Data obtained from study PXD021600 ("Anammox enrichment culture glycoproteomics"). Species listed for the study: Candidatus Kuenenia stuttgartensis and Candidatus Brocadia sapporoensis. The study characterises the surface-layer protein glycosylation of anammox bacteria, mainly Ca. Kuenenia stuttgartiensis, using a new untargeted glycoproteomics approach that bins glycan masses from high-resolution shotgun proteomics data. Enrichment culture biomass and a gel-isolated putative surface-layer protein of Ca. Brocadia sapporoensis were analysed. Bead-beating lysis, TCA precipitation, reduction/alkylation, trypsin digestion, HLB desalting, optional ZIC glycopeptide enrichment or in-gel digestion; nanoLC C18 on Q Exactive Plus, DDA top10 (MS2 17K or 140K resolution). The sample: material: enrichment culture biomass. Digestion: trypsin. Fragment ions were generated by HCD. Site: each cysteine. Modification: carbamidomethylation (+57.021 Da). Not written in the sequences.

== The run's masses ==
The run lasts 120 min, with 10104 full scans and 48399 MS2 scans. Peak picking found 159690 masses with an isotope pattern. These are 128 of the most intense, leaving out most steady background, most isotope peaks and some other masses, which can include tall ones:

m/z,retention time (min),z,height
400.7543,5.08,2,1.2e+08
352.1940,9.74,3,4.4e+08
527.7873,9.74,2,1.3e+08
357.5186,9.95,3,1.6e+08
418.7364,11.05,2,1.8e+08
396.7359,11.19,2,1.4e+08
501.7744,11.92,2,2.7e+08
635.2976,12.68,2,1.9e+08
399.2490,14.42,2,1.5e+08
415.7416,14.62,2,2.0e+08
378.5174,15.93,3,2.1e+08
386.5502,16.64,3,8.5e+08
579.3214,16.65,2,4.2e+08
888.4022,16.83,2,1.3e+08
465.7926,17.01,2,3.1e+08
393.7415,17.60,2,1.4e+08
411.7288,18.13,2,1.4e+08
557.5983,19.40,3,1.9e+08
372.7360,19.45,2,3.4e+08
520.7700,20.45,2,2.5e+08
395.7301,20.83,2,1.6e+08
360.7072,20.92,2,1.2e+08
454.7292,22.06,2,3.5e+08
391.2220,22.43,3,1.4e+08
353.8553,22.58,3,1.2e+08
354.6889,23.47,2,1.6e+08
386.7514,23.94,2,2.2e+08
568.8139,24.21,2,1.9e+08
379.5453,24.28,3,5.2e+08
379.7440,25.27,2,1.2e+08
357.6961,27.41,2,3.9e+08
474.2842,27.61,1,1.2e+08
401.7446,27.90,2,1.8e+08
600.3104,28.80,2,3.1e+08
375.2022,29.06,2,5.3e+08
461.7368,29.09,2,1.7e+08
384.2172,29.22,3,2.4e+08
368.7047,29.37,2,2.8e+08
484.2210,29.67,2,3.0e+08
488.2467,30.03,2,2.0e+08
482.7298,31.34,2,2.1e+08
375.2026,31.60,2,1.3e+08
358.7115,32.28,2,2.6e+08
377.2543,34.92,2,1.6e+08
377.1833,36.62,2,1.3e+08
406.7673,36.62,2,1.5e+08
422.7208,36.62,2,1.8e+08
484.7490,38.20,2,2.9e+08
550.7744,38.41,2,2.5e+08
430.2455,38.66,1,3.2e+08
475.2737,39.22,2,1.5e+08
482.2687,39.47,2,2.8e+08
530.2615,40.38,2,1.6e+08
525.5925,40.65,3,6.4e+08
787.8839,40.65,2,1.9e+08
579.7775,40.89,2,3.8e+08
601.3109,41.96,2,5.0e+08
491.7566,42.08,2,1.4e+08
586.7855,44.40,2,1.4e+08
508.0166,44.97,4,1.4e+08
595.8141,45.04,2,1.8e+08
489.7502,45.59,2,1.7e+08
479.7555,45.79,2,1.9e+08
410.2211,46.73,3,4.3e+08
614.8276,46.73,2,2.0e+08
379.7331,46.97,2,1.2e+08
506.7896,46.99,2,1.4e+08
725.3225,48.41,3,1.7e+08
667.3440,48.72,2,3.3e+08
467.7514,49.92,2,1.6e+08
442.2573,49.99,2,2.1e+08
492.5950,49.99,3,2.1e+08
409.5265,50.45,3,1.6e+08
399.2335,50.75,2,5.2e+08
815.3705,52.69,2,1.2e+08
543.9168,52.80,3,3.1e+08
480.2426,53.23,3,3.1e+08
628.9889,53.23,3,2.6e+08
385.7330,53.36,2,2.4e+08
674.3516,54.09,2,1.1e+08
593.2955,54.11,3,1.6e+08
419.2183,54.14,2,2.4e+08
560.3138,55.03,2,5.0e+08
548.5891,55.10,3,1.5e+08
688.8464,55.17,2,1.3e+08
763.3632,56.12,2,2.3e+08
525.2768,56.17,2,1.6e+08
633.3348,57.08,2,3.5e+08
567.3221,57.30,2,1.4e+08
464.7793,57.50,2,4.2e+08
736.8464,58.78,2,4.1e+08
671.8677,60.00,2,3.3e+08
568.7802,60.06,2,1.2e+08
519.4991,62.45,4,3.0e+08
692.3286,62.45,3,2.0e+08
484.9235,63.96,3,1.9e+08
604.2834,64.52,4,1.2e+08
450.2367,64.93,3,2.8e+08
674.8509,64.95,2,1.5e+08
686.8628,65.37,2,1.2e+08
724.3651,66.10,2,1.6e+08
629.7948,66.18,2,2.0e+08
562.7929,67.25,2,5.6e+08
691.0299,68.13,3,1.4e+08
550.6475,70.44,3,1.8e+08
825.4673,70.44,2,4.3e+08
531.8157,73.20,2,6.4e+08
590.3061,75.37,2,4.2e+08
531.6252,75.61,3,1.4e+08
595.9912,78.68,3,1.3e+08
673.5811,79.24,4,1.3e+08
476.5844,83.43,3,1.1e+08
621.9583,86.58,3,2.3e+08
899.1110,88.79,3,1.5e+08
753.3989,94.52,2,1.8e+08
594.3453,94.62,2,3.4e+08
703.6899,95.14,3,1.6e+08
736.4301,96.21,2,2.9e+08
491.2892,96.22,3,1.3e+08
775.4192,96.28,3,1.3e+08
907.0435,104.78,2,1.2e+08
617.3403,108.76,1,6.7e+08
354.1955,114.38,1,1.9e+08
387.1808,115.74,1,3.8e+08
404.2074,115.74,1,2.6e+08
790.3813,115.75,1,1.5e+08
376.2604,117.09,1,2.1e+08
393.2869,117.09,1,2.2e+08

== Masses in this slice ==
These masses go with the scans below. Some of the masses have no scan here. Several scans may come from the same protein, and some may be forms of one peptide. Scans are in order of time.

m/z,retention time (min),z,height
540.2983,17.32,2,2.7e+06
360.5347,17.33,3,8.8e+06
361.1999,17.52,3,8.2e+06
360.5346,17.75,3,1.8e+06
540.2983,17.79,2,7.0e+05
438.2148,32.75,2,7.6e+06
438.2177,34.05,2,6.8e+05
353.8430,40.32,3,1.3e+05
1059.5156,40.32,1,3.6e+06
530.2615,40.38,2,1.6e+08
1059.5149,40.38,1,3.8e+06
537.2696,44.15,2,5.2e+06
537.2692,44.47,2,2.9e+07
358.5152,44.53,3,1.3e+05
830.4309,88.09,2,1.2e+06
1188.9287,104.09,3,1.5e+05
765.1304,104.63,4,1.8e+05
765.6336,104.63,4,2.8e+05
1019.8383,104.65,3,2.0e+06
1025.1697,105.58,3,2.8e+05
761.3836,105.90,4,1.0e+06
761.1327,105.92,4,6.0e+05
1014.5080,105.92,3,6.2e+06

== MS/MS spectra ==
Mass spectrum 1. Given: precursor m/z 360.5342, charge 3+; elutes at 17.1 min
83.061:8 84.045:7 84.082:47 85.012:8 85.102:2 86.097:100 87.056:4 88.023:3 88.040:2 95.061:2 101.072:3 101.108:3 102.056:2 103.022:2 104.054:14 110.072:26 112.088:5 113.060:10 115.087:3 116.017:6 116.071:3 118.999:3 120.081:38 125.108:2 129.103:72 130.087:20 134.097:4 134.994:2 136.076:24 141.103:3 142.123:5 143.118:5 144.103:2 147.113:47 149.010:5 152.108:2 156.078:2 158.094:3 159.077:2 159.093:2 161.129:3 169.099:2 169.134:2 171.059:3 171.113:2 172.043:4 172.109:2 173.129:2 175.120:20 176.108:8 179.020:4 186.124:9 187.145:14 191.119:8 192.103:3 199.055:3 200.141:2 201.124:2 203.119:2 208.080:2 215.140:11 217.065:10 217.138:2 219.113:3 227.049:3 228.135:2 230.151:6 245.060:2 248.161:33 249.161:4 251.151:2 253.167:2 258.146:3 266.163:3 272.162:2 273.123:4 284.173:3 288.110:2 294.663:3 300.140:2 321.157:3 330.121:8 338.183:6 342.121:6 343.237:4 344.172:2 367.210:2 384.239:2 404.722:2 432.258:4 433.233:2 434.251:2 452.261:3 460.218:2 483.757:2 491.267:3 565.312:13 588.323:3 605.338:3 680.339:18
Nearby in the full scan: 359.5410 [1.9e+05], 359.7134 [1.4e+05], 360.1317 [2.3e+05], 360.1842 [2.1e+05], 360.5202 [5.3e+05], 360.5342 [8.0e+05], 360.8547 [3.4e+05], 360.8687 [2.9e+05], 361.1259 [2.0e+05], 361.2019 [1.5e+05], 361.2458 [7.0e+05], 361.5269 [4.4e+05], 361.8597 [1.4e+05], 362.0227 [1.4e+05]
Ion assignments:
175.12  y1+
338.18  y2+
565.31  y5+
680.34  y6+
404.72  y7++
433.23  y8++
483.76  y9++
215.14  b2+
272.16  b3+
258.15  b5++
158.09  y1-NH3+
321.16  y2-NH3+
491.27  y4-NH3+
187.15  a2+
228.14  internal GGL
84.08  K-NH3 immonium
86.10  L/I immonium
88.04  D immonium
101.11  K immonium
112.09  R-NH3 immonium
136.08  Y immonium
Likeliest peptide: LTGKDGGLYR
Confidence: very strong, 99%
From: Hydrazine synthase subunit alpha (kuste2861, Q1Q0T2, Kuenenia stuttgartiensis)

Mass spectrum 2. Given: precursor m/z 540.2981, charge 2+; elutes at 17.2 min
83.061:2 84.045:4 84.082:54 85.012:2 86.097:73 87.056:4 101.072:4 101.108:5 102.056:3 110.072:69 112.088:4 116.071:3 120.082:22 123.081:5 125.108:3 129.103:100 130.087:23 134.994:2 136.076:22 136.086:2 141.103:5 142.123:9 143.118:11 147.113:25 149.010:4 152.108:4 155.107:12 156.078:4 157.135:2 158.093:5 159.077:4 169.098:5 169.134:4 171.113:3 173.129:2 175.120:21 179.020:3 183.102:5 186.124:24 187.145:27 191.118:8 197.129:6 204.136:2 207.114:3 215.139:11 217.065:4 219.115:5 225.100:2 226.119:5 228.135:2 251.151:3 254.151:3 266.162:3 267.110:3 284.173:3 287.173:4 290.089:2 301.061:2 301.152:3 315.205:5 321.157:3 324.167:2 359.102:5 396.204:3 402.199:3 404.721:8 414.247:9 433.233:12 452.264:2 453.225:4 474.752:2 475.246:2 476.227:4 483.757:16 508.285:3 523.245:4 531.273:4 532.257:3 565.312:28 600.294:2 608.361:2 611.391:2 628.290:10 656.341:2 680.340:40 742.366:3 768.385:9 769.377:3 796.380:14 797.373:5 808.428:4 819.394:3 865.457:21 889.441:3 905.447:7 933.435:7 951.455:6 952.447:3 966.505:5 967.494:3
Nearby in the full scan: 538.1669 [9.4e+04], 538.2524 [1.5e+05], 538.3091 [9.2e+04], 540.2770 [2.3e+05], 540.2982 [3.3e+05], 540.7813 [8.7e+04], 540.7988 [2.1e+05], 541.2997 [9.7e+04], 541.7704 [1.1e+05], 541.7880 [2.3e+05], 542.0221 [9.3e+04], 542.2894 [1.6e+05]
Same neutral mass as scan 1, in a different charge state and at about the same time. Recurring here: that scan's b2+, y1+, y5+, y6+, y7++, y8++ and y9++.
Ion assignments:
175.12  y1+
508.29  y4+
565.31  y5+
680.34  y6+
808.43  y7+
404.72  y7++
865.46  y8+
433.23  y8++
966.51  y9+
483.76  y9++
215.14  b2+
158.09  y1-NH3+
321.16  y2-NH3+
396.20  y7-NH3++
474.75  y9-H2O++
475.25  y9-NH3++
197.13  b2-H2O+
254.15  b3-H2O+
187.15  a2+
228.14  internal GGL
287.17  internal TGK
301.15  internal GKD
402.20  internal TGKD
84.08  K-NH3 immonium
86.10  L/I immonium
101.11  K immonium
112.09  R-NH3 immonium
136.08  Y immonium
Likeliest peptide: LTGKDGGLYR
Confidence: very strong, 99%
From: Hydrazine synthase subunit alpha (kuste2861, Q1Q0T2, Kuenenia stuttgartiensis)

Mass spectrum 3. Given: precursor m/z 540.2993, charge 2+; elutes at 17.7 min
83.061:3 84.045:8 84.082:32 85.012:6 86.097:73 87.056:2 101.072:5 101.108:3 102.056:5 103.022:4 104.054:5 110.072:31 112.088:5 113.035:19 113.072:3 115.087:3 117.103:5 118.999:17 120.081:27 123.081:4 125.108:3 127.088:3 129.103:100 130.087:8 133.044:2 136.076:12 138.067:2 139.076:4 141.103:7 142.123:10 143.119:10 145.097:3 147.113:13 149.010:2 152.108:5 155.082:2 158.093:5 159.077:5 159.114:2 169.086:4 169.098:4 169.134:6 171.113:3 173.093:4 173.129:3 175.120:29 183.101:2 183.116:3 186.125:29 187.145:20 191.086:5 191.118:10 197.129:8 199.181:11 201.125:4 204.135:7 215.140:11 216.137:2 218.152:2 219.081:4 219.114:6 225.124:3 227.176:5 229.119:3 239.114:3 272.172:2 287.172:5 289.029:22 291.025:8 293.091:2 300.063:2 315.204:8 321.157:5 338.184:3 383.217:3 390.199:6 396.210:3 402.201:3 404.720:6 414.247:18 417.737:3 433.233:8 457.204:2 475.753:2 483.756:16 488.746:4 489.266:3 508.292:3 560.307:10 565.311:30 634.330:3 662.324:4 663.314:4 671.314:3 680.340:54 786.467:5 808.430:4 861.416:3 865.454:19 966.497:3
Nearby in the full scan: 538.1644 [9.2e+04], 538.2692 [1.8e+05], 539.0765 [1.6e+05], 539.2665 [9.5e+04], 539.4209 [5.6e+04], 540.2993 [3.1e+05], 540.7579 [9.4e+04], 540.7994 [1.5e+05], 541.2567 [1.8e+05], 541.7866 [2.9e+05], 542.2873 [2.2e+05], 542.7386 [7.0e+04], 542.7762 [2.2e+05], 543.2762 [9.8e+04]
Same precursor as scan 2. The peaks in common include that scan's y5+, y6+, y7+, y7++, y8+, y8++, y9+ and y9++.
Ion assignments:
175.12  y1+
338.18  y2+
508.29  y4+
565.31  y5+
680.34  y6+
808.43  y7+
404.72  y7++
865.45  y8+
433.23  y8++
966.50  y9+
483.76  y9++
215.14  b2+
158.09  y1-NH3+
321.16  y2-NH3+
662.32  y6-H2O+
663.31  y6-NH3+
396.21  y7-NH3++
197.13  b2-H2O+
187.15  a2+
287.17  internal TGK
402.20  internal TGKD
84.08  K-NH3 immonium
86.10  L/I immonium
101.11  K immonium
112.09  R-NH3 immonium
136.08  Y immonium
Likeliest peptide: LTGKDGGLYR
Confidence: very strong, 99%
From: Hydrazine synthase subunit alpha (kuste2861, Q1Q0T2, Kuenenia stuttgartiensis)

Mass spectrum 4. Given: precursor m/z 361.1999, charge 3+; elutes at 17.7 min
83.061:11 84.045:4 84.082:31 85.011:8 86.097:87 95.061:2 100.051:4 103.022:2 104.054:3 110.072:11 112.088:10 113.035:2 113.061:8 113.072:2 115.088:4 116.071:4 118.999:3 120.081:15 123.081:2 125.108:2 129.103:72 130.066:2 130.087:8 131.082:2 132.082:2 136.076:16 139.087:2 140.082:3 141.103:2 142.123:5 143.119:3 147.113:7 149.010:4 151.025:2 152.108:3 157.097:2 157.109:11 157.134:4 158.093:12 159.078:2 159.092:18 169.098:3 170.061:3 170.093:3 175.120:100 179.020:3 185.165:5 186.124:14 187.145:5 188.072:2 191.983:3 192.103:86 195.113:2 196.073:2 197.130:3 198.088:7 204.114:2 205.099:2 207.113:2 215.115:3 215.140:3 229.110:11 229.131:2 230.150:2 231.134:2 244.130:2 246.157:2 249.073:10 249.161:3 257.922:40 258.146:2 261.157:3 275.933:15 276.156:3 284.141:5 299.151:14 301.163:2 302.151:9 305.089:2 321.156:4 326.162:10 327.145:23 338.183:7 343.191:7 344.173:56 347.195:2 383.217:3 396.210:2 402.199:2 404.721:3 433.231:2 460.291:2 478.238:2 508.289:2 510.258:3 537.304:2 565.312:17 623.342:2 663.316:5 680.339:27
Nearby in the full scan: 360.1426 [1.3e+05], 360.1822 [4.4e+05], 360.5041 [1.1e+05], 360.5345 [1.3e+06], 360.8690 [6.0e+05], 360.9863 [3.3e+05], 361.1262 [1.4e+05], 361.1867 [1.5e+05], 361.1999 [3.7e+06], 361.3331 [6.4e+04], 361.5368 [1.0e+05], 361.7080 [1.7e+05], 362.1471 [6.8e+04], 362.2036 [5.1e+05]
Ion assignments:
175.12  y1+
338.18  y2+
508.29  y4+
565.31  y5+
680.34  y6+
404.72  y7++
433.23  y8++
215.14  b2+
258.15  b5++
157.11  y1-H2O+
158.09  y1-NH3+
321.16  y2-NH3+
663.32  y6-NH3+
396.21  y7-NH3++
197.13  b2-H2O+
187.15  a2+
402.20  internal TGKD
84.08  K-NH3 immonium
86.10  L/I immonium
112.09  R-NH3 immonium
136.08  Y immonium
Likeliest peptide: LTGKDGGLYR with an M+2 precursor
Confidence: strong, 90%
From: Hydrazine synthase subunit alpha (kuste2861, Q1Q0T2, Kuenenia stuttgartiensis)

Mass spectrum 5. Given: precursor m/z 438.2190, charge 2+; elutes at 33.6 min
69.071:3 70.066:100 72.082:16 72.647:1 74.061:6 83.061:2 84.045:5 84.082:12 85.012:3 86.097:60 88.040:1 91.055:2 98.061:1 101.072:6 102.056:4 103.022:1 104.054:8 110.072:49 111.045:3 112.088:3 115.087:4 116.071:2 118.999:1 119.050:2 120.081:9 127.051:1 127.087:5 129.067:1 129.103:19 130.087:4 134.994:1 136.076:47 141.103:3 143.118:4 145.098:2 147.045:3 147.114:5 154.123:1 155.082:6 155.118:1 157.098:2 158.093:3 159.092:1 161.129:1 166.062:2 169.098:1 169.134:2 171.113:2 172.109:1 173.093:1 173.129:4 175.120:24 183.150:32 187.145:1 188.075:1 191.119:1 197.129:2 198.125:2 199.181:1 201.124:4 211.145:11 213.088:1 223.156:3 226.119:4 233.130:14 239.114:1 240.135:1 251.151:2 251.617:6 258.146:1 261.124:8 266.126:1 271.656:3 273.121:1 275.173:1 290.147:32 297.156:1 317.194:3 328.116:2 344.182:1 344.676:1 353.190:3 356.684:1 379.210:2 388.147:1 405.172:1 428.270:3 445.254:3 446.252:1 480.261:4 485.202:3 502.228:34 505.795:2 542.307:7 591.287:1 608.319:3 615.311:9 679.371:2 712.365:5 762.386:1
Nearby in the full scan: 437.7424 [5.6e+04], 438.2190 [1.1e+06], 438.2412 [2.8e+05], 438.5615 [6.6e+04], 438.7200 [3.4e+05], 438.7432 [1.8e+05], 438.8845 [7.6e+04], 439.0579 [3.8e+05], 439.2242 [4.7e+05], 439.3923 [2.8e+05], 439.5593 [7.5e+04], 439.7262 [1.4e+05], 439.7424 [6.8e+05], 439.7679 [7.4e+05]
Ion assignments:
175.12  y1+
290.15  y2+
405.17  y3+
502.23  y4+
251.62  y4++
615.31  y5+
712.37  y6+
356.68  y6++
261.12  b2+
158.09  y1-NH3+
273.12  y2-NH3+
388.15  y3-NH3+
485.20  y4-NH3+
233.13  a2+
183.15  internal PL-CO
211.15  internal PL
213.09  internal PD
328.12  internal PDD
70.07  P immonium
86.10  L/I immonium
88.04  D immonium
112.09  R-NH3 immonium
136.08  Y immonium
Likeliest peptide: YPLPDDR
Confidence: very strong, 99%
From: Hydrazine synthase subunit alpha (kuste2861, Q1Q0T2, Kuenenia stuttgartiensis)

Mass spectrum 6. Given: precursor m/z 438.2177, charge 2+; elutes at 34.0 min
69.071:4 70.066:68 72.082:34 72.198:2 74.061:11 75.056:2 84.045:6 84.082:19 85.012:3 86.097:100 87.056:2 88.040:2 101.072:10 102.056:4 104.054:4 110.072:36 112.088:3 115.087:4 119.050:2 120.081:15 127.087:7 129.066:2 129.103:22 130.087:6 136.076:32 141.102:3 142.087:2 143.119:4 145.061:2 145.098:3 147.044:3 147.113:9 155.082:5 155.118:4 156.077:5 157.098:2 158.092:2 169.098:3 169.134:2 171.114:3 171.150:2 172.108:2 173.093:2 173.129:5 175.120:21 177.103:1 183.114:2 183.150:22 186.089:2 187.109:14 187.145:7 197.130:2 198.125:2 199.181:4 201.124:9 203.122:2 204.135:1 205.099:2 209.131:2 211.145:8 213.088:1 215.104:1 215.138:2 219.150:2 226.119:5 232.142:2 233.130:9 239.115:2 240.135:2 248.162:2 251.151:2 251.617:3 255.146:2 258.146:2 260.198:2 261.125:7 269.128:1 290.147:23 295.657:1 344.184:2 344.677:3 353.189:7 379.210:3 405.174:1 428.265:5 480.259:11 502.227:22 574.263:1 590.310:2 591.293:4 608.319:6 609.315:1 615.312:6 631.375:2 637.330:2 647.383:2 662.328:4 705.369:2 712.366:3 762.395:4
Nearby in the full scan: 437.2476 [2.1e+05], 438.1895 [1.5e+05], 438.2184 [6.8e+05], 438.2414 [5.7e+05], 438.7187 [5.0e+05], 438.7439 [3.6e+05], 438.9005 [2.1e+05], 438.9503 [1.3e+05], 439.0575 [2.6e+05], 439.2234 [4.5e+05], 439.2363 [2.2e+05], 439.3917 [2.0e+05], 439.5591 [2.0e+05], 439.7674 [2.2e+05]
The same precursor as scan 5 and at about the same time. The peaks in common include that scan's b2+, y1+, y2+, y3+, y4+, y4++, y5+ and y6+.
Ion assignments:
175.12  y1+
290.15  y2+
405.17  y3+
502.23  y4+
251.62  y4++
615.31  y5+
712.37  y6+
261.13  b2+
158.09  y1-NH3+
233.13  a2+
183.15  internal PL-CO
211.15  internal PL
213.09  internal PD
70.07  P immonium
86.10  L/I immonium
88.04  D immonium
112.09  R-NH3 immonium
136.08  Y immonium
Likeliest peptide: YPLPDDR
Confidence: very strong, 99%
From: Hydrazine synthase subunit alpha (kuste2861, Q1Q0T2, Kuenenia stuttgartiensis)

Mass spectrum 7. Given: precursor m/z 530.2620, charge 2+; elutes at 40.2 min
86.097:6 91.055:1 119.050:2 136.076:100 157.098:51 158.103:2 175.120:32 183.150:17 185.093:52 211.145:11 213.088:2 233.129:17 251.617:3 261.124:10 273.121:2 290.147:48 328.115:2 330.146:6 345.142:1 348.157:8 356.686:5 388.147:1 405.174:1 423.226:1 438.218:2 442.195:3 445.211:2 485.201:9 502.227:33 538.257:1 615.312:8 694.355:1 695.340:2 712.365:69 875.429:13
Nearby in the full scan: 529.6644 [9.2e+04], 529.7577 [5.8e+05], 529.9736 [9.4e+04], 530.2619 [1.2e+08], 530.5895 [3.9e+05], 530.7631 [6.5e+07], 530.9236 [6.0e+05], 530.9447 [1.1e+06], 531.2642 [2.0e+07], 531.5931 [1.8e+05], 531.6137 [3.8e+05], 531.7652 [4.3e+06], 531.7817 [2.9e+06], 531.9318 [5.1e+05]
Relative to scan 5, this peptide measures about 184.09 Da heavier. Recurring here: that scan's y1+, y2+, y3+, y4+, y4++, y5+, y6+ and y6++. Shifted by that mass: that scan's b2+ to 445.21 (b4+ here).
Ion assignments:
175.12  y1+
290.15  y2+
405.17  y3+
502.23  y4+
251.62  y4++
615.31  y5+
712.37  y6+
356.69  y6++
875.43  y7+
438.22  y7++
185.09  b2+
348.16  b3+
445.21  b4+
273.12  y2-NH3+
388.15  y3-NH3+
485.20  y4-NH3+
694.36  y6-H2O+
695.34  y6-NH3+
330.15  b3-H2O+
157.10  a2+
183.15  internal PL-CO
211.15  internal PL
213.09  internal PD
233.13  internal PY-CO
261.12  internal PY
328.12  internal PDD
423.23  internal PLPD
86.10  L/I immonium
136.08  Y immonium
Likeliest peptide: SPYPLPDDR
Confidence: very strong, 99%
From: Hydrazine synthase subunit alpha (kuste2861, Q1Q0T2, Kuenenia stuttgartiensis)

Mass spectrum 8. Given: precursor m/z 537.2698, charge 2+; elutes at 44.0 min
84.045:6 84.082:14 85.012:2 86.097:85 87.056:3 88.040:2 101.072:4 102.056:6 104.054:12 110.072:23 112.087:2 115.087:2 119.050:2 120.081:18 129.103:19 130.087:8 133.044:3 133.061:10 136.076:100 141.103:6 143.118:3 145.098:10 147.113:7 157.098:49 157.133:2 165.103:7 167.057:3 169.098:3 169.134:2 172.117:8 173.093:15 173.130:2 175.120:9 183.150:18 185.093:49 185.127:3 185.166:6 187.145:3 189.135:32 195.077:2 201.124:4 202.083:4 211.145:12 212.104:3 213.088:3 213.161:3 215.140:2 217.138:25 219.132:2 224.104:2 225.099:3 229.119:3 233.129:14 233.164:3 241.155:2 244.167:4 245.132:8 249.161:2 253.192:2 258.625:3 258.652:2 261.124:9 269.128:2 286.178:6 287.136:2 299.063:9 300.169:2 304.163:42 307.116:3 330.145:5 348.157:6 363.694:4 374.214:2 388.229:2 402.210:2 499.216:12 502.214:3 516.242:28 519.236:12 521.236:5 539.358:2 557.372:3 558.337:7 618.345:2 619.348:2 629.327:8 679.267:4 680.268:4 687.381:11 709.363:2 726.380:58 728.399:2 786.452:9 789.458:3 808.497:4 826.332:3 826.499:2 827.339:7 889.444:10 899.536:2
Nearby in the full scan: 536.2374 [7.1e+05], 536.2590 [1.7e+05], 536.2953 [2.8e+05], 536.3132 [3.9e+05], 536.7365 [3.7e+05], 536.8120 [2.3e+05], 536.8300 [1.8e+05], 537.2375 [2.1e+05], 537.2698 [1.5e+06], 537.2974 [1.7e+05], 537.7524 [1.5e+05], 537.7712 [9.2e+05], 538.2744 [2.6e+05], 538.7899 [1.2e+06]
Compared with scan 7, this peptide measures about 14.02 Da heavier. Shared peaks include scan 7's b2+ and b3+. Moved by the same mass, divided by the ion's charge: that scan's y1+ to 189.14, y2+ to 304.16, y4+ to 516.24, y4++ to 258.63, y5+ to 629.33.
Ion assignments:
189.14  y1+
304.16  y2+
516.24  y4+
258.63  y4++
629.33  y5+
726.38  y6+
363.69  y6++
889.44  y7+
185.09  b2+
348.16  b3+
287.14  y2-NH3+
499.22  y4-NH3+
330.15  b3-H2O+
157.10  a2+
183.15  internal PL-CO
211.15  internal PL
213.09  internal PD
233.13  internal PY-CO
261.12  internal PY
86.10  L/I immonium
88.04  D immonium
136.08  Y immonium
Likeliest peptide: SPYPLPDDR[Methyl]
Confidence: weak, 60%
Other possibilities: SPYPLPDD[Methyl]R, very weak, 30%
The peaks do not settle the modification site.
From: Hydrazine synthase subunit alpha (kuste2861, Q1Q0T2, Kuenenia stuttgartiensis)

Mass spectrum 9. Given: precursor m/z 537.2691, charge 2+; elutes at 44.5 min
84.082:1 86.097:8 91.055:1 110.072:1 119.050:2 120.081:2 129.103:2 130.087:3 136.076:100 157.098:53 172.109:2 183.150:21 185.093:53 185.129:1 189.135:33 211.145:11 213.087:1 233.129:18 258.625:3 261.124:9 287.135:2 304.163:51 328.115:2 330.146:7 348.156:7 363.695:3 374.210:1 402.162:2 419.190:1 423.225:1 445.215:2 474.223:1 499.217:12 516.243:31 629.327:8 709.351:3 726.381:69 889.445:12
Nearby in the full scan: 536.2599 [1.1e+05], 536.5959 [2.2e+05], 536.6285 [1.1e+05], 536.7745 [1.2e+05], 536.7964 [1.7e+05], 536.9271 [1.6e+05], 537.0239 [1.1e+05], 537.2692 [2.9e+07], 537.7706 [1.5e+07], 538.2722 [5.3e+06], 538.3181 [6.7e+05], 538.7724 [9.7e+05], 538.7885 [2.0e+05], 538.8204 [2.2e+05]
Relative to scan 7, this peptide measures about 14.01 Da heavier. Recurring here: scan 7's b2+ and b3+. Moved by the same mass, divided by the ion's charge: that scan's y1+ to 189.14, y2+ to 304.16, y3+ to 419.19, y4+ to 516.24, y4++ to 258.63.
Ion assignments:
189.14  y1+
304.16  y2+
419.19  y3+
516.24  y4+
258.63  y4++
629.33  y5+
726.38  y6+
363.70  y6++
889.45  y7+
185.09  b2+
348.16  b3+
172.11  y1-NH3+
287.14  y2-NH3+
402.16  y3-NH3+
499.22  y4-NH3+
709.35  y6-NH3+
330.15  b3-H2O+
157.10  a2+
183.15  internal PL-CO
211.15  internal PL
213.09  internal PD
233.13  internal PY-CO
261.12  internal PY
328.12  internal PDD
374.21  internal YPL
423.23  internal PLPD
86.10  L/I immonium
136.08  Y immonium
Likeliest peptide: SPYPLPDDR[Methyl]
Confidence: strong, 90%
From: Hydrazine synthase subunit alpha (kuste2861, Q1Q0T2, Kuenenia stuttgartiensis)

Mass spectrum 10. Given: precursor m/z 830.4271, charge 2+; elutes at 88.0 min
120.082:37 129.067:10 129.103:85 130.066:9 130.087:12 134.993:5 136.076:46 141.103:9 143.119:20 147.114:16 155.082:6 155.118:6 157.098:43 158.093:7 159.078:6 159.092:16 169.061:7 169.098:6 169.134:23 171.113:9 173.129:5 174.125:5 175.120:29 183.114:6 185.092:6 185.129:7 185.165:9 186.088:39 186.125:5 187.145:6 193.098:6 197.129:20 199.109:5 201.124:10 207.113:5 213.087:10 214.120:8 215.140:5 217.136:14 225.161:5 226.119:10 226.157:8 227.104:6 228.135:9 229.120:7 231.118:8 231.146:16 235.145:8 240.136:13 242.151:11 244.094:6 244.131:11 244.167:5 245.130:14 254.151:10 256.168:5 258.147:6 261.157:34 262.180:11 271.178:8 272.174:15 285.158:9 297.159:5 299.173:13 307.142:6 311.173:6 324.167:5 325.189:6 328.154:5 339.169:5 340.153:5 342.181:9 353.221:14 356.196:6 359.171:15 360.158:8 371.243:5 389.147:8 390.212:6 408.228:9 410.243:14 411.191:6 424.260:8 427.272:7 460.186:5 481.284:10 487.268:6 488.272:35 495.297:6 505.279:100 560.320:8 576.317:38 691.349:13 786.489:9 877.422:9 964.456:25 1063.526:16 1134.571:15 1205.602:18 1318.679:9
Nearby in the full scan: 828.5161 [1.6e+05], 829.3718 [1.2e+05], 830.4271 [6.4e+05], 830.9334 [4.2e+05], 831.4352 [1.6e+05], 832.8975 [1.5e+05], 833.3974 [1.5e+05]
Ion assignments:
147.11  y1+
261.16  y2+
408.23  y3+
505.28  y4+
576.32  y5+
691.35  y6+
877.42  y7+
964.46  y8+
1063.53  y9+
1134.57  y10+
1205.60  y11+
1318.68  y12+
157.10  b2+
214.12  b3+
342.18  b4+
130.09  y1-NH3+
244.13  y2-NH3+
487.27  y4-H2O+
324.17  b4-H2O+
129.10  a2+
186.13  a3+
141.10  internal AP-CO
143.12  internal AV-CO
158.09  internal GQ-CO
169.10  internal AP
171.11  internal AV
185.13  internal LA
186.09  internal GQ
217.14  internal PF-CO
240.14  internal AVS-H2O
242.15  internal QL
245.13  internal PF
256.17  internal LAA
258.15  internal AVS
285.16  internal VGQ
299.17  internal GQL
359.17  internal PFN
389.15  internal SWD
460.19  internal SWDA
120.08  F immonium
159.09  W immonium
Likeliest peptide: GVGQLAAVSWDAPFNK
Confidence: very strong, 99%
From: Hydrazine synthase subunit alpha (kuste2861, Q1Q0T2, Kuenenia stuttgartiensis)

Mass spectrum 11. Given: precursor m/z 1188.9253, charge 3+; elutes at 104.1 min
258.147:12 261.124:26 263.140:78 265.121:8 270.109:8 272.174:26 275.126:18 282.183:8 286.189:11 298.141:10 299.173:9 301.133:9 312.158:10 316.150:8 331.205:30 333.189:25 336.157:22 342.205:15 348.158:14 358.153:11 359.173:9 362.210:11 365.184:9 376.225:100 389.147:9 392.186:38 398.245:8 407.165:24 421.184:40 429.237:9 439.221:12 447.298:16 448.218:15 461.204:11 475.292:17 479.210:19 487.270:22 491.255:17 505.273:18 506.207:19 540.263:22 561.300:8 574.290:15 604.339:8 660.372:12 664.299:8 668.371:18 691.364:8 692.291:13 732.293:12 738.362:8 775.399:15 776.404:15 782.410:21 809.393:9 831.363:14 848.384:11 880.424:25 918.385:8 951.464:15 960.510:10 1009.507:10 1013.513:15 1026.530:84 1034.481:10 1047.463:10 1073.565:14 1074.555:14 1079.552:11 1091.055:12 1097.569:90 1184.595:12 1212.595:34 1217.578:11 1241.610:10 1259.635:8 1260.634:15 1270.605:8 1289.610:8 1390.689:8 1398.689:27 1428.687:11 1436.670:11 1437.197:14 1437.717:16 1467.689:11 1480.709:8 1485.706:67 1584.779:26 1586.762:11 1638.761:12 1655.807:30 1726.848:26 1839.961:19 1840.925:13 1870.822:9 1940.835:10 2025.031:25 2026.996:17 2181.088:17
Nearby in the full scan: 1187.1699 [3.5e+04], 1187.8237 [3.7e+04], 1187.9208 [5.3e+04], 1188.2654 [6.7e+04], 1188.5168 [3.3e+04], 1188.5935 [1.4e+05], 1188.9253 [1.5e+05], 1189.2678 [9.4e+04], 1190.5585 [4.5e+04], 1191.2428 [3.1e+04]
Ion assignments:
439.22  y3+
540.26  y4+
668.37  y5+
782.41  y6+
1026.53  y8+
1097.57  y9+
1212.60  y10+
1398.69  y11+
1485.71  y12+
1584.78  y13+
1655.81  y14+
1726.85  y15+
1839.96  y16+
2025.03  y18+
2181.09  y20+
1091.06  y20++
1241.61  y22++
1437.20  y25++
1480.71  y26++
376.23  b3+
475.29  b4+
604.34  b5+
691.36  b6+
258.15  y2-H2O+
1009.51  y8-NH3+
1079.55  y9-H2O+
1467.69  y12-H2O+
1638.76  y14-NH3+
1428.69  y25-NH3++
447.30  a4+
261.12  internal PY
263.14  internal VY
265.12  internal TY
298.14  internal VES-H2O
299.17  internal GQL
316.15  internal VES
348.16  internal SPY
359.17  internal PFN
362.21  internal VYV
389.15  internal SWD
392.19  internal YVE
398.25  internal VGQL
487.27  internal PFNK
491.26  internal VYVE
Likeliest peptide: IVYVESPYMN[Deamidated]WGVGQLAAVSWDAPFNKTYEK with an M+1 precursor
Confidence: moderate, 80%
Other possibilities: IVYVESPYMNWGVGQ[Deamidated]LAAVSWDAPFNKTYEK with an M+1 precursor, very weak, 5%
From: Hydrazine synthase subunit alpha (kuste2861, Q1Q0T2, Kuenenia stuttgartiensis)

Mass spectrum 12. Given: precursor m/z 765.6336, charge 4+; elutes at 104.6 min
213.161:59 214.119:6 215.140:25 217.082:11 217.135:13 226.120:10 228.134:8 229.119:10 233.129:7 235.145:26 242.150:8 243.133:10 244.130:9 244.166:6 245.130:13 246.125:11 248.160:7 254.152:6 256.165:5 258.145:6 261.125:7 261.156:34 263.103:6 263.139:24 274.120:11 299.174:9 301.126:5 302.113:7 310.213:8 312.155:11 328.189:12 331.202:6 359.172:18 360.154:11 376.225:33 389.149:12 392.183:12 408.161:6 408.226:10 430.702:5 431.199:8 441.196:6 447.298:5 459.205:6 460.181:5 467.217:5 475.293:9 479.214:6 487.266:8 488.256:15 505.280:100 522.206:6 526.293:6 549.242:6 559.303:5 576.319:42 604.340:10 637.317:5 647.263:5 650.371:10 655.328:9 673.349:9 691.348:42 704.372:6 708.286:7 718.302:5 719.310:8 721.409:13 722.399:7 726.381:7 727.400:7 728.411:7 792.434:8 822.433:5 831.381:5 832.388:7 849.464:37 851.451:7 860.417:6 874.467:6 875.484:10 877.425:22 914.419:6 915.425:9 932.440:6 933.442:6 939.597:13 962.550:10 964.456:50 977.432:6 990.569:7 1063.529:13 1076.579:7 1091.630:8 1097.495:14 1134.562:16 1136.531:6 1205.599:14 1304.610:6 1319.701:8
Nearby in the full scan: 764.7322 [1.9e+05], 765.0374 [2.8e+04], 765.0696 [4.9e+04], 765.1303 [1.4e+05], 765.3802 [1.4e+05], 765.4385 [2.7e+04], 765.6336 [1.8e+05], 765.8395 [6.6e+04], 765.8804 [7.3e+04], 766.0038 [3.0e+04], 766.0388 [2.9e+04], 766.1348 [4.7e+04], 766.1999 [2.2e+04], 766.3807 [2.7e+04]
Ion assignments:
261.16  y2+
408.23  y3+
505.28  y4+
576.32  y5+
691.35  y6+
877.43  y7+
964.46  y8+
1063.53  y9+
1134.56  y10+
1205.60  y11+
213.16  b2+
376.23  b3+
475.29  b4+
604.34  b5+
244.13  y2-NH3+
487.27  y4-H2O+
488.26  y4-NH3+
430.70  y7-NH3++
447.30  a4+
214.12  internal GVG
217.08  internal ES
217.14  internal PF-CO
229.12  internal VE
233.13  internal PY-CO
235.15  internal VY-CO
242.15  internal QL
245.13  internal PF
246.13  internal SW-CO
256.17  internal LAA
258.15  internal AVS
261.13  internal PY
263.14  internal VY
274.12  internal SW
299.17  internal GQL
302.11  internal WD
359.17  internal PFN
389.15  internal SWD
392.18  internal YVE
408.16  internal PYM[Oxidation]
479.21  internal YVES
522.21  internal PYM[Oxidation]N
708.29  internal PYM[Oxidation]NW
Likeliest peptide: IVYVESPYM[Oxidation]NWGVGQLAAVSWDAPFNK with an M+2 precursor
Confidence: moderate, 65%
Other possibilities: IVYVESPYMNW[Oxidation]GVGQLAAVSWDAPFNK with an M+2 precursor, very weak, 30%
The peaks do not settle the modification site.
From: Hydrazine synthase subunit alpha (kuste2861, Q1Q0T2, Kuenenia stuttgartiensis)

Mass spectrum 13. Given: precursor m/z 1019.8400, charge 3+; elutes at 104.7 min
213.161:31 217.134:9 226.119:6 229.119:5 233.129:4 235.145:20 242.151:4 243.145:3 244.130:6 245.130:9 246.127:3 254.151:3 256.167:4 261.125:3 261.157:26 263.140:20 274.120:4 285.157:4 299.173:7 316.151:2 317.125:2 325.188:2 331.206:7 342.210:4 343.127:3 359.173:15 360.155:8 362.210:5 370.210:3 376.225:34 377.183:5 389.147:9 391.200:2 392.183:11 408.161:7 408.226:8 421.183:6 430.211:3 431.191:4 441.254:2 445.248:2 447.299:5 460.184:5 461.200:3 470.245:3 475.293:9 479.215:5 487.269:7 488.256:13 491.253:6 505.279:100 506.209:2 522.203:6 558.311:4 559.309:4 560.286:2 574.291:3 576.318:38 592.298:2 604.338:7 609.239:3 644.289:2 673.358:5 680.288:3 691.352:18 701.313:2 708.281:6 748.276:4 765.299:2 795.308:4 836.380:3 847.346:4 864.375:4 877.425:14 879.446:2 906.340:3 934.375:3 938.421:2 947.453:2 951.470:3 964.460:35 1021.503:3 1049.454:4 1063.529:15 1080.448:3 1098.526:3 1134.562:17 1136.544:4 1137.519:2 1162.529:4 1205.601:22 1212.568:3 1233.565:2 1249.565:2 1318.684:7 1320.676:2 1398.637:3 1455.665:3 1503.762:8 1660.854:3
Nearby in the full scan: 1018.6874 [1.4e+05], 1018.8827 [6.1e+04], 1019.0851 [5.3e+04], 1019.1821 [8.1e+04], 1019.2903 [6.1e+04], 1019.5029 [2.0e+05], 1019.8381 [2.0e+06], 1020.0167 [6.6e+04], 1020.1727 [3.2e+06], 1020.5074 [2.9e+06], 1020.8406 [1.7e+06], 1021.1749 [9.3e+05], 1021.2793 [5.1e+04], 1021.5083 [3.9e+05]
Against scan 10, this peptide measures about 1397.66 Da heavier. Shared peaks include that scan's y5+, y6+, y7+, y8+, y9+, y10+, y11+ and y12+.
Ion assignments:
261.16  y2+
408.23  y3+
505.28  y4+
576.32  y5+
691.35  y6+
877.43  y7+
964.46  y8+
1063.53  y9+
1134.56  y10+
1205.60  y11+
1318.68  y12+
1503.76  y14+
213.16  b2+
376.23  b3+
475.29  b4+
604.34  b5+
1098.53  b9+
1212.57  b10+
1398.64  b11+
1455.67  b12+
243.15  y2-H2O+
244.13  y2-NH3+
391.20  y3-NH3+
487.27  y4-H2O+
488.26  y4-NH3+
430.21  y7-H2O++
673.36  b6-H2O+
447.30  a4+
217.13  internal PF-CO
229.12  internal VE
233.13  internal PY-CO
235.15  internal VY-CO
242.15  internal QL
245.13  internal PF
256.17  internal LAA
261.13  internal PY
263.14  internal VY
274.12  internal SW
285.16  internal VGQ
299.17  internal GQL
316.15  internal VES
359.17  internal PFN
362.21  internal VYV
370.21  internal GQLA
389.15  internal SWD
392.18  internal YVE
408.16  internal PYM[Oxidation]
431.19  internal DAPF
460.18  internal SWDA
479.22  internal YVES
491.25  internal VYVE
522.20  internal PYM[Oxidation]N
708.28  internal PYM[Oxidation]NW
Likeliest peptide: IVYVESPYM[Oxidation]NWGVGQLAAVSWDAPFNK
Confidence: very strong, 99%
From: Hydrazine synthase subunit alpha (kuste2861, Q1Q0T2, Kuenenia stuttgartiensis)

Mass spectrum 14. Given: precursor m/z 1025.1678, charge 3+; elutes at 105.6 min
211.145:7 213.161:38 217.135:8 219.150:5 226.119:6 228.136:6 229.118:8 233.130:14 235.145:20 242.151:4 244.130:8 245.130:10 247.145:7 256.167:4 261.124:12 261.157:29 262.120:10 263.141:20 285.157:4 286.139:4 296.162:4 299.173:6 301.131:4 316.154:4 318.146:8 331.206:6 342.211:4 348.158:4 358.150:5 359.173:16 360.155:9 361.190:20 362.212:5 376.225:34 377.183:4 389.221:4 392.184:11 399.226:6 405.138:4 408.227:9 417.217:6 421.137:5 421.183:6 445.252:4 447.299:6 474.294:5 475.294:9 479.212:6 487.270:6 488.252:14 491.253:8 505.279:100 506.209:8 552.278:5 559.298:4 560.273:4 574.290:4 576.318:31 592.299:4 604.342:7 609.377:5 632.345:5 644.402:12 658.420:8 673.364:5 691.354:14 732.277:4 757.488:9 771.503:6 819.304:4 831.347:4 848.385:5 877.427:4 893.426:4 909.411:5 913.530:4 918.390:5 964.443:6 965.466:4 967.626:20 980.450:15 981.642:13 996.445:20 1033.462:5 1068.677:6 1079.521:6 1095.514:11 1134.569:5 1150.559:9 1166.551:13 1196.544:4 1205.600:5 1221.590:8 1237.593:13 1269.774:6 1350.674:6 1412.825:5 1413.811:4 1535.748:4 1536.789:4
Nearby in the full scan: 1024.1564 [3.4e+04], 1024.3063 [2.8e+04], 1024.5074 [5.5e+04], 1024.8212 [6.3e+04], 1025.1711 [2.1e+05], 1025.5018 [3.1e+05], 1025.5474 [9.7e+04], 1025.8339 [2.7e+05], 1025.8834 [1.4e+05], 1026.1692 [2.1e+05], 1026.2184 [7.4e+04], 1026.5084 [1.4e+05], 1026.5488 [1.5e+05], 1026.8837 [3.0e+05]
Relative to scan 13, this peptide measures about 15.98 Da heavier. Shared peaks include that scan's b2+, b3+, b4+, b5+, y2+, y3+, y4+ and y5+.
Ion assignments:
261.16  y2+
408.23  y3+
505.28  y4+
576.32  y5+
909.41  y7+
996.45  y8+
1095.51  y9+
1166.55  y10+
1237.59  y11+
1350.67  y12+
1535.75  y14+
213.16  b2+
376.23  b3+
475.29  b4+
604.34  b5+
244.13  y2-NH3+
487.27  y4-H2O+
488.25  y4-NH3+
559.30  y5-NH3+
673.36  b6-H2O+
447.30  a4+
217.14  internal PF-CO
229.12  internal VE
233.13  internal PY-CO
235.15  internal VY-CO
242.15  internal QL
245.13  internal PF
256.17  internal LAA
261.12  internal PY
262.12  internal FN
263.14  internal VY
285.16  internal VGQ
299.17  internal GQL
301.13  internal NW
316.15  internal VES
348.16  internal SPY
358.15  internal NWG
359.17  internal PFN
362.21  internal VYV
392.18  internal YVE
421.14  internal SW[Dioxidation]D
491.25  internal VYVE
506.21  internal PYMN
Likeliest peptide: IVYVESPYMNWGVGQLAAVSW[Dioxidation]DAPFNK
Confidence: strong, 85%
From: Hydrazine synthase subunit alpha (kuste2861, Q1Q0T2, Kuenenia stuttgartiensis)

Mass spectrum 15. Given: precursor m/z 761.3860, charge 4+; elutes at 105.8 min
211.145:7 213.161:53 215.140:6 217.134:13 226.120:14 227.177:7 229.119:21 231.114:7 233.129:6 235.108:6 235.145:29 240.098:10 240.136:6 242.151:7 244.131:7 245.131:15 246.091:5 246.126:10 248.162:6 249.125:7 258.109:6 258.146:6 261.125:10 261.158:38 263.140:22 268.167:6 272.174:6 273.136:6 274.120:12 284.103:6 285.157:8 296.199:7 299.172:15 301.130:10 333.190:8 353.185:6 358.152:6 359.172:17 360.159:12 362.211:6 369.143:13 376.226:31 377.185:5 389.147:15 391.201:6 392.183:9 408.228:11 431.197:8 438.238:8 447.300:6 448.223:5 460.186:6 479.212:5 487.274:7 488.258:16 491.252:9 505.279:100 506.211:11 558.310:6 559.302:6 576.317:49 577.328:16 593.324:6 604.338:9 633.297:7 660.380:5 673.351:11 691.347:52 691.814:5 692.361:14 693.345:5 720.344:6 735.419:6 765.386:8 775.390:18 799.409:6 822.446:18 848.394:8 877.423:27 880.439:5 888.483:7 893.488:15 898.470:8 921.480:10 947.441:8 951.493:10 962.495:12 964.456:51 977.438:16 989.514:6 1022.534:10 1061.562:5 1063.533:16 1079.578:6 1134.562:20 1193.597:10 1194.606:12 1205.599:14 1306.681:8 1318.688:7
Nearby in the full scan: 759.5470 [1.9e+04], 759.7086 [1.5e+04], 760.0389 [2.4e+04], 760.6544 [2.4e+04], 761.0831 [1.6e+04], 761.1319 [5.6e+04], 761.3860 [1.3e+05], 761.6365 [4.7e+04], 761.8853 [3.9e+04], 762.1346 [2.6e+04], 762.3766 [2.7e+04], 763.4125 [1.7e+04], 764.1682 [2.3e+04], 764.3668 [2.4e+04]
Ion assignments:
261.16  y2+
408.23  y3+
505.28  y4+
576.32  y5+
691.35  y6+
877.42  y7+
964.46  y8+
1063.53  y9+
1134.56  y10+
1205.60  y11+
1318.69  y12+
213.16  b2+
376.23  b3+
604.34  b5+
951.49  b8+
244.13  y2-NH3+
391.20  y3-NH3+
488.26  y4-NH3+
947.44  y8-NH3+
673.35  b6-H2O+
217.13  internal PF-CO
229.12  internal VE
233.13  internal PY-CO
235.15  internal VY-CO
240.14  internal AVS-H2O
242.15  internal QL
245.13  internal PF
246.09  internal MN
246.13  internal SW-CO
258.15  internal AVS
261.13  internal PY
263.14  internal VY
273.14  internal NW-CO
274.12  internal SW
285.16  internal VGQ
299.17  internal GQL
301.13  internal NW
358.15  internal NWG
359.17  internal PFN
362.21  internal VYV
389.15  internal SWD
392.18  internal YVE
431.20  internal DAPF
460.19  internal SWDA
491.25  internal VYVE
506.21  internal PYMN
Likeliest peptide: IVYVESPYMNWGVGQLAAVSWDAPFNK with an M+1 precursor
Confidence: strong, 95%
From: Hydrazine synthase subunit alpha (kuste2861, Q1Q0T2, Kuenenia stuttgartiensis)

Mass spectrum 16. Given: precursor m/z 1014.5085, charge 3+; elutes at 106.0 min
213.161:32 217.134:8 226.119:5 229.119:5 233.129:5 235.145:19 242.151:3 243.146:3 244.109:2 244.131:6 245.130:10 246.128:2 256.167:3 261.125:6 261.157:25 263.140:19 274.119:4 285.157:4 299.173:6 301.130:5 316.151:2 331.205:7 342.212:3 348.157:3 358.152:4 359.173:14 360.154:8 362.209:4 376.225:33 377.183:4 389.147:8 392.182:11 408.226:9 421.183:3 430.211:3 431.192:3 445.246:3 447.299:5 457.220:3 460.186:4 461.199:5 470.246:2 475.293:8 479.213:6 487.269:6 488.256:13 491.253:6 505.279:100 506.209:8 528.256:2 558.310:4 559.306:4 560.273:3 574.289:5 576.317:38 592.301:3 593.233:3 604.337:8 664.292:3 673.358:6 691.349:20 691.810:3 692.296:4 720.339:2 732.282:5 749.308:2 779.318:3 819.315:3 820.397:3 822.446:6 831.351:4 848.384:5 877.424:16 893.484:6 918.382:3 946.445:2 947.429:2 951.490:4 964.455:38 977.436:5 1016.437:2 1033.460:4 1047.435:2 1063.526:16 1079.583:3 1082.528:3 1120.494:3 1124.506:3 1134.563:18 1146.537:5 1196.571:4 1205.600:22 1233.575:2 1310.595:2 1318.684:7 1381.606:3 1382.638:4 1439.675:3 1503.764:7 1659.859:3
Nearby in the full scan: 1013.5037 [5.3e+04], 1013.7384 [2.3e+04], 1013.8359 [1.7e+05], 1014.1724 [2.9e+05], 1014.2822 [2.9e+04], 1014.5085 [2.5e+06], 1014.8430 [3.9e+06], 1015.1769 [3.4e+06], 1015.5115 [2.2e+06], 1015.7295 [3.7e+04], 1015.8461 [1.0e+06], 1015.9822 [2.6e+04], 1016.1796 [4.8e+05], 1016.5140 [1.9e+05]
Relative to scan 13, this peptide measures about 15.99 Da lighter. Recurring here: that scan's y6+, y7+, y8+, y9+, y10+, y11+, y12+ and y14+. Moved by the same mass: scan 13's b9+ to 1082.53, b10+ to 1196.57, b12+ to 1439.68.
Ion assignments:
261.16  y2+
408.23  y3+
505.28  y4+
576.32  y5+
691.35  y6+
877.42  y7+
964.46  y8+
1063.53  y9+
1134.56  y10+
1205.60  y11+
1318.68  y12+
1503.76  y14+
1659.86  y16+
213.16  b2+
376.23  b3+
475.29  b4+
604.34  b5+
951.49  b8+
1082.53  b9+
1196.57  b10+
1439.68  b12+
243.15  y2-H2O+
244.13  y2-NH3+
487.27  y4-H2O+
488.26  y4-NH3+
430.21  y7-H2O++
946.45  y8-H2O+
947.43  y8-NH3+
673.36  b6-H2O+
447.30  a4+
217.13  internal PF-CO
229.12  internal VE
233.13  internal PY-CO
235.15  internal VY-CO
242.15  internal QL
244.11  internal WG
245.13  internal PF
256.17  internal LAA
261.13  internal PY
263.14  internal VY
274.12  internal SW
285.16  internal VGQ
299.17  internal GQL
301.13  internal NW
316.15  internal VES
348.16  internal SPY
358.15  internal NWG
359.17  internal PFN
362.21  internal VYV
389.15  internal SWD
392.18  internal YVE
431.19  internal DAPF
457.22  internal NWGV
460.19  internal SWDA
479.21  internal YVES
491.25  internal VYVE
506.21  internal PYMN
749.31  internal PYMNWG
Likeliest peptide: IVYVESPYMNWGVGQLAAVSWDAPFNK
Confidence: very strong, 99%
From: Hydrazine synthase subunit alpha (kuste2861, Q1Q0T2, Kuenenia stuttgartiensis)

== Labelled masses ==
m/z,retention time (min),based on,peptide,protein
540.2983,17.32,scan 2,LTGKDGGLYR,kuste2861
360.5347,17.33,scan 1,LTGKDGGLYR,kuste2861
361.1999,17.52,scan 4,LTGKDGGLYR with an M+2 precursor,kuste2861
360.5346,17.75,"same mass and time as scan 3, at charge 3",LTGKDGGLYR,kuste2861
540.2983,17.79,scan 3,LTGKDGGLYR,kuste2861
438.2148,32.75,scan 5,YPLPDDR,kuste2861
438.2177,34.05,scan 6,YPLPDDR,kuste2861
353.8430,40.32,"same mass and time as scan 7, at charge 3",SPYPLPDDR,kuste2861
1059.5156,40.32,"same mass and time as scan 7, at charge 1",SPYPLPDDR,kuste2861
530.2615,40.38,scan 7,SPYPLPDDR,kuste2861
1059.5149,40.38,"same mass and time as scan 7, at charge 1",SPYPLPDDR,kuste2861
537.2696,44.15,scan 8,SPYPLPDDR[Methyl] (site uncertain),kuste2861
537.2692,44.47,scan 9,SPYPLPDDR[Methyl],kuste2861
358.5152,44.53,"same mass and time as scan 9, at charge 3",SPYPLPDDR[Methyl],kuste2861
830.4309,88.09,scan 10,GVGQLAAVSWDAPFNK,kuste2861
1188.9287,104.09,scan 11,IVYVESPYMN[Deamidated]WGVGQLAAVSWDAPFNKTYEK with an M+1 precursor (uncertain),kuste2861
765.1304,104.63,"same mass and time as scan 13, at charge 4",IVYVESPYM[Oxidation]NWGVGQLAAVSWDAPFNK,kuste2861
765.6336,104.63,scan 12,IVYVESPYM[Oxidation]NWGVGQLAAVSWDAPFNK with an M+2 precursor (site uncertain),kuste2861
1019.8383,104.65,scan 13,IVYVESPYM[Oxidation]NWGVGQLAAVSWDAPFNK,kuste2861
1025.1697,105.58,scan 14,IVYVESPYMNWGVGQLAAVSW[Dioxidation]DAPFNK,kuste2861
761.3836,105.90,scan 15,IVYVESPYMNWGVGQLAAVSWDAPFNK with an M+1 precursor,kuste2861
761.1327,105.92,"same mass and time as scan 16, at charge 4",IVYVESPYMNWGVGQLAAVSWDAPFNK,kuste2861
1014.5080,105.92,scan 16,IVYVESPYMNWGVGQLAAVSWDAPFNK,kuste2861

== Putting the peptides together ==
- Scans 1, 2, 3, 4, 5, 6, 7, 8, 9, 10, 11, 12, 13, 14, 15 and 16: 6 peptides of Hydrazine synthase subunit alpha (kuste2861, Q1Q0T2, Kuenenia stuttgartiensis). These scans cover residues 325-374 of its 809 residues.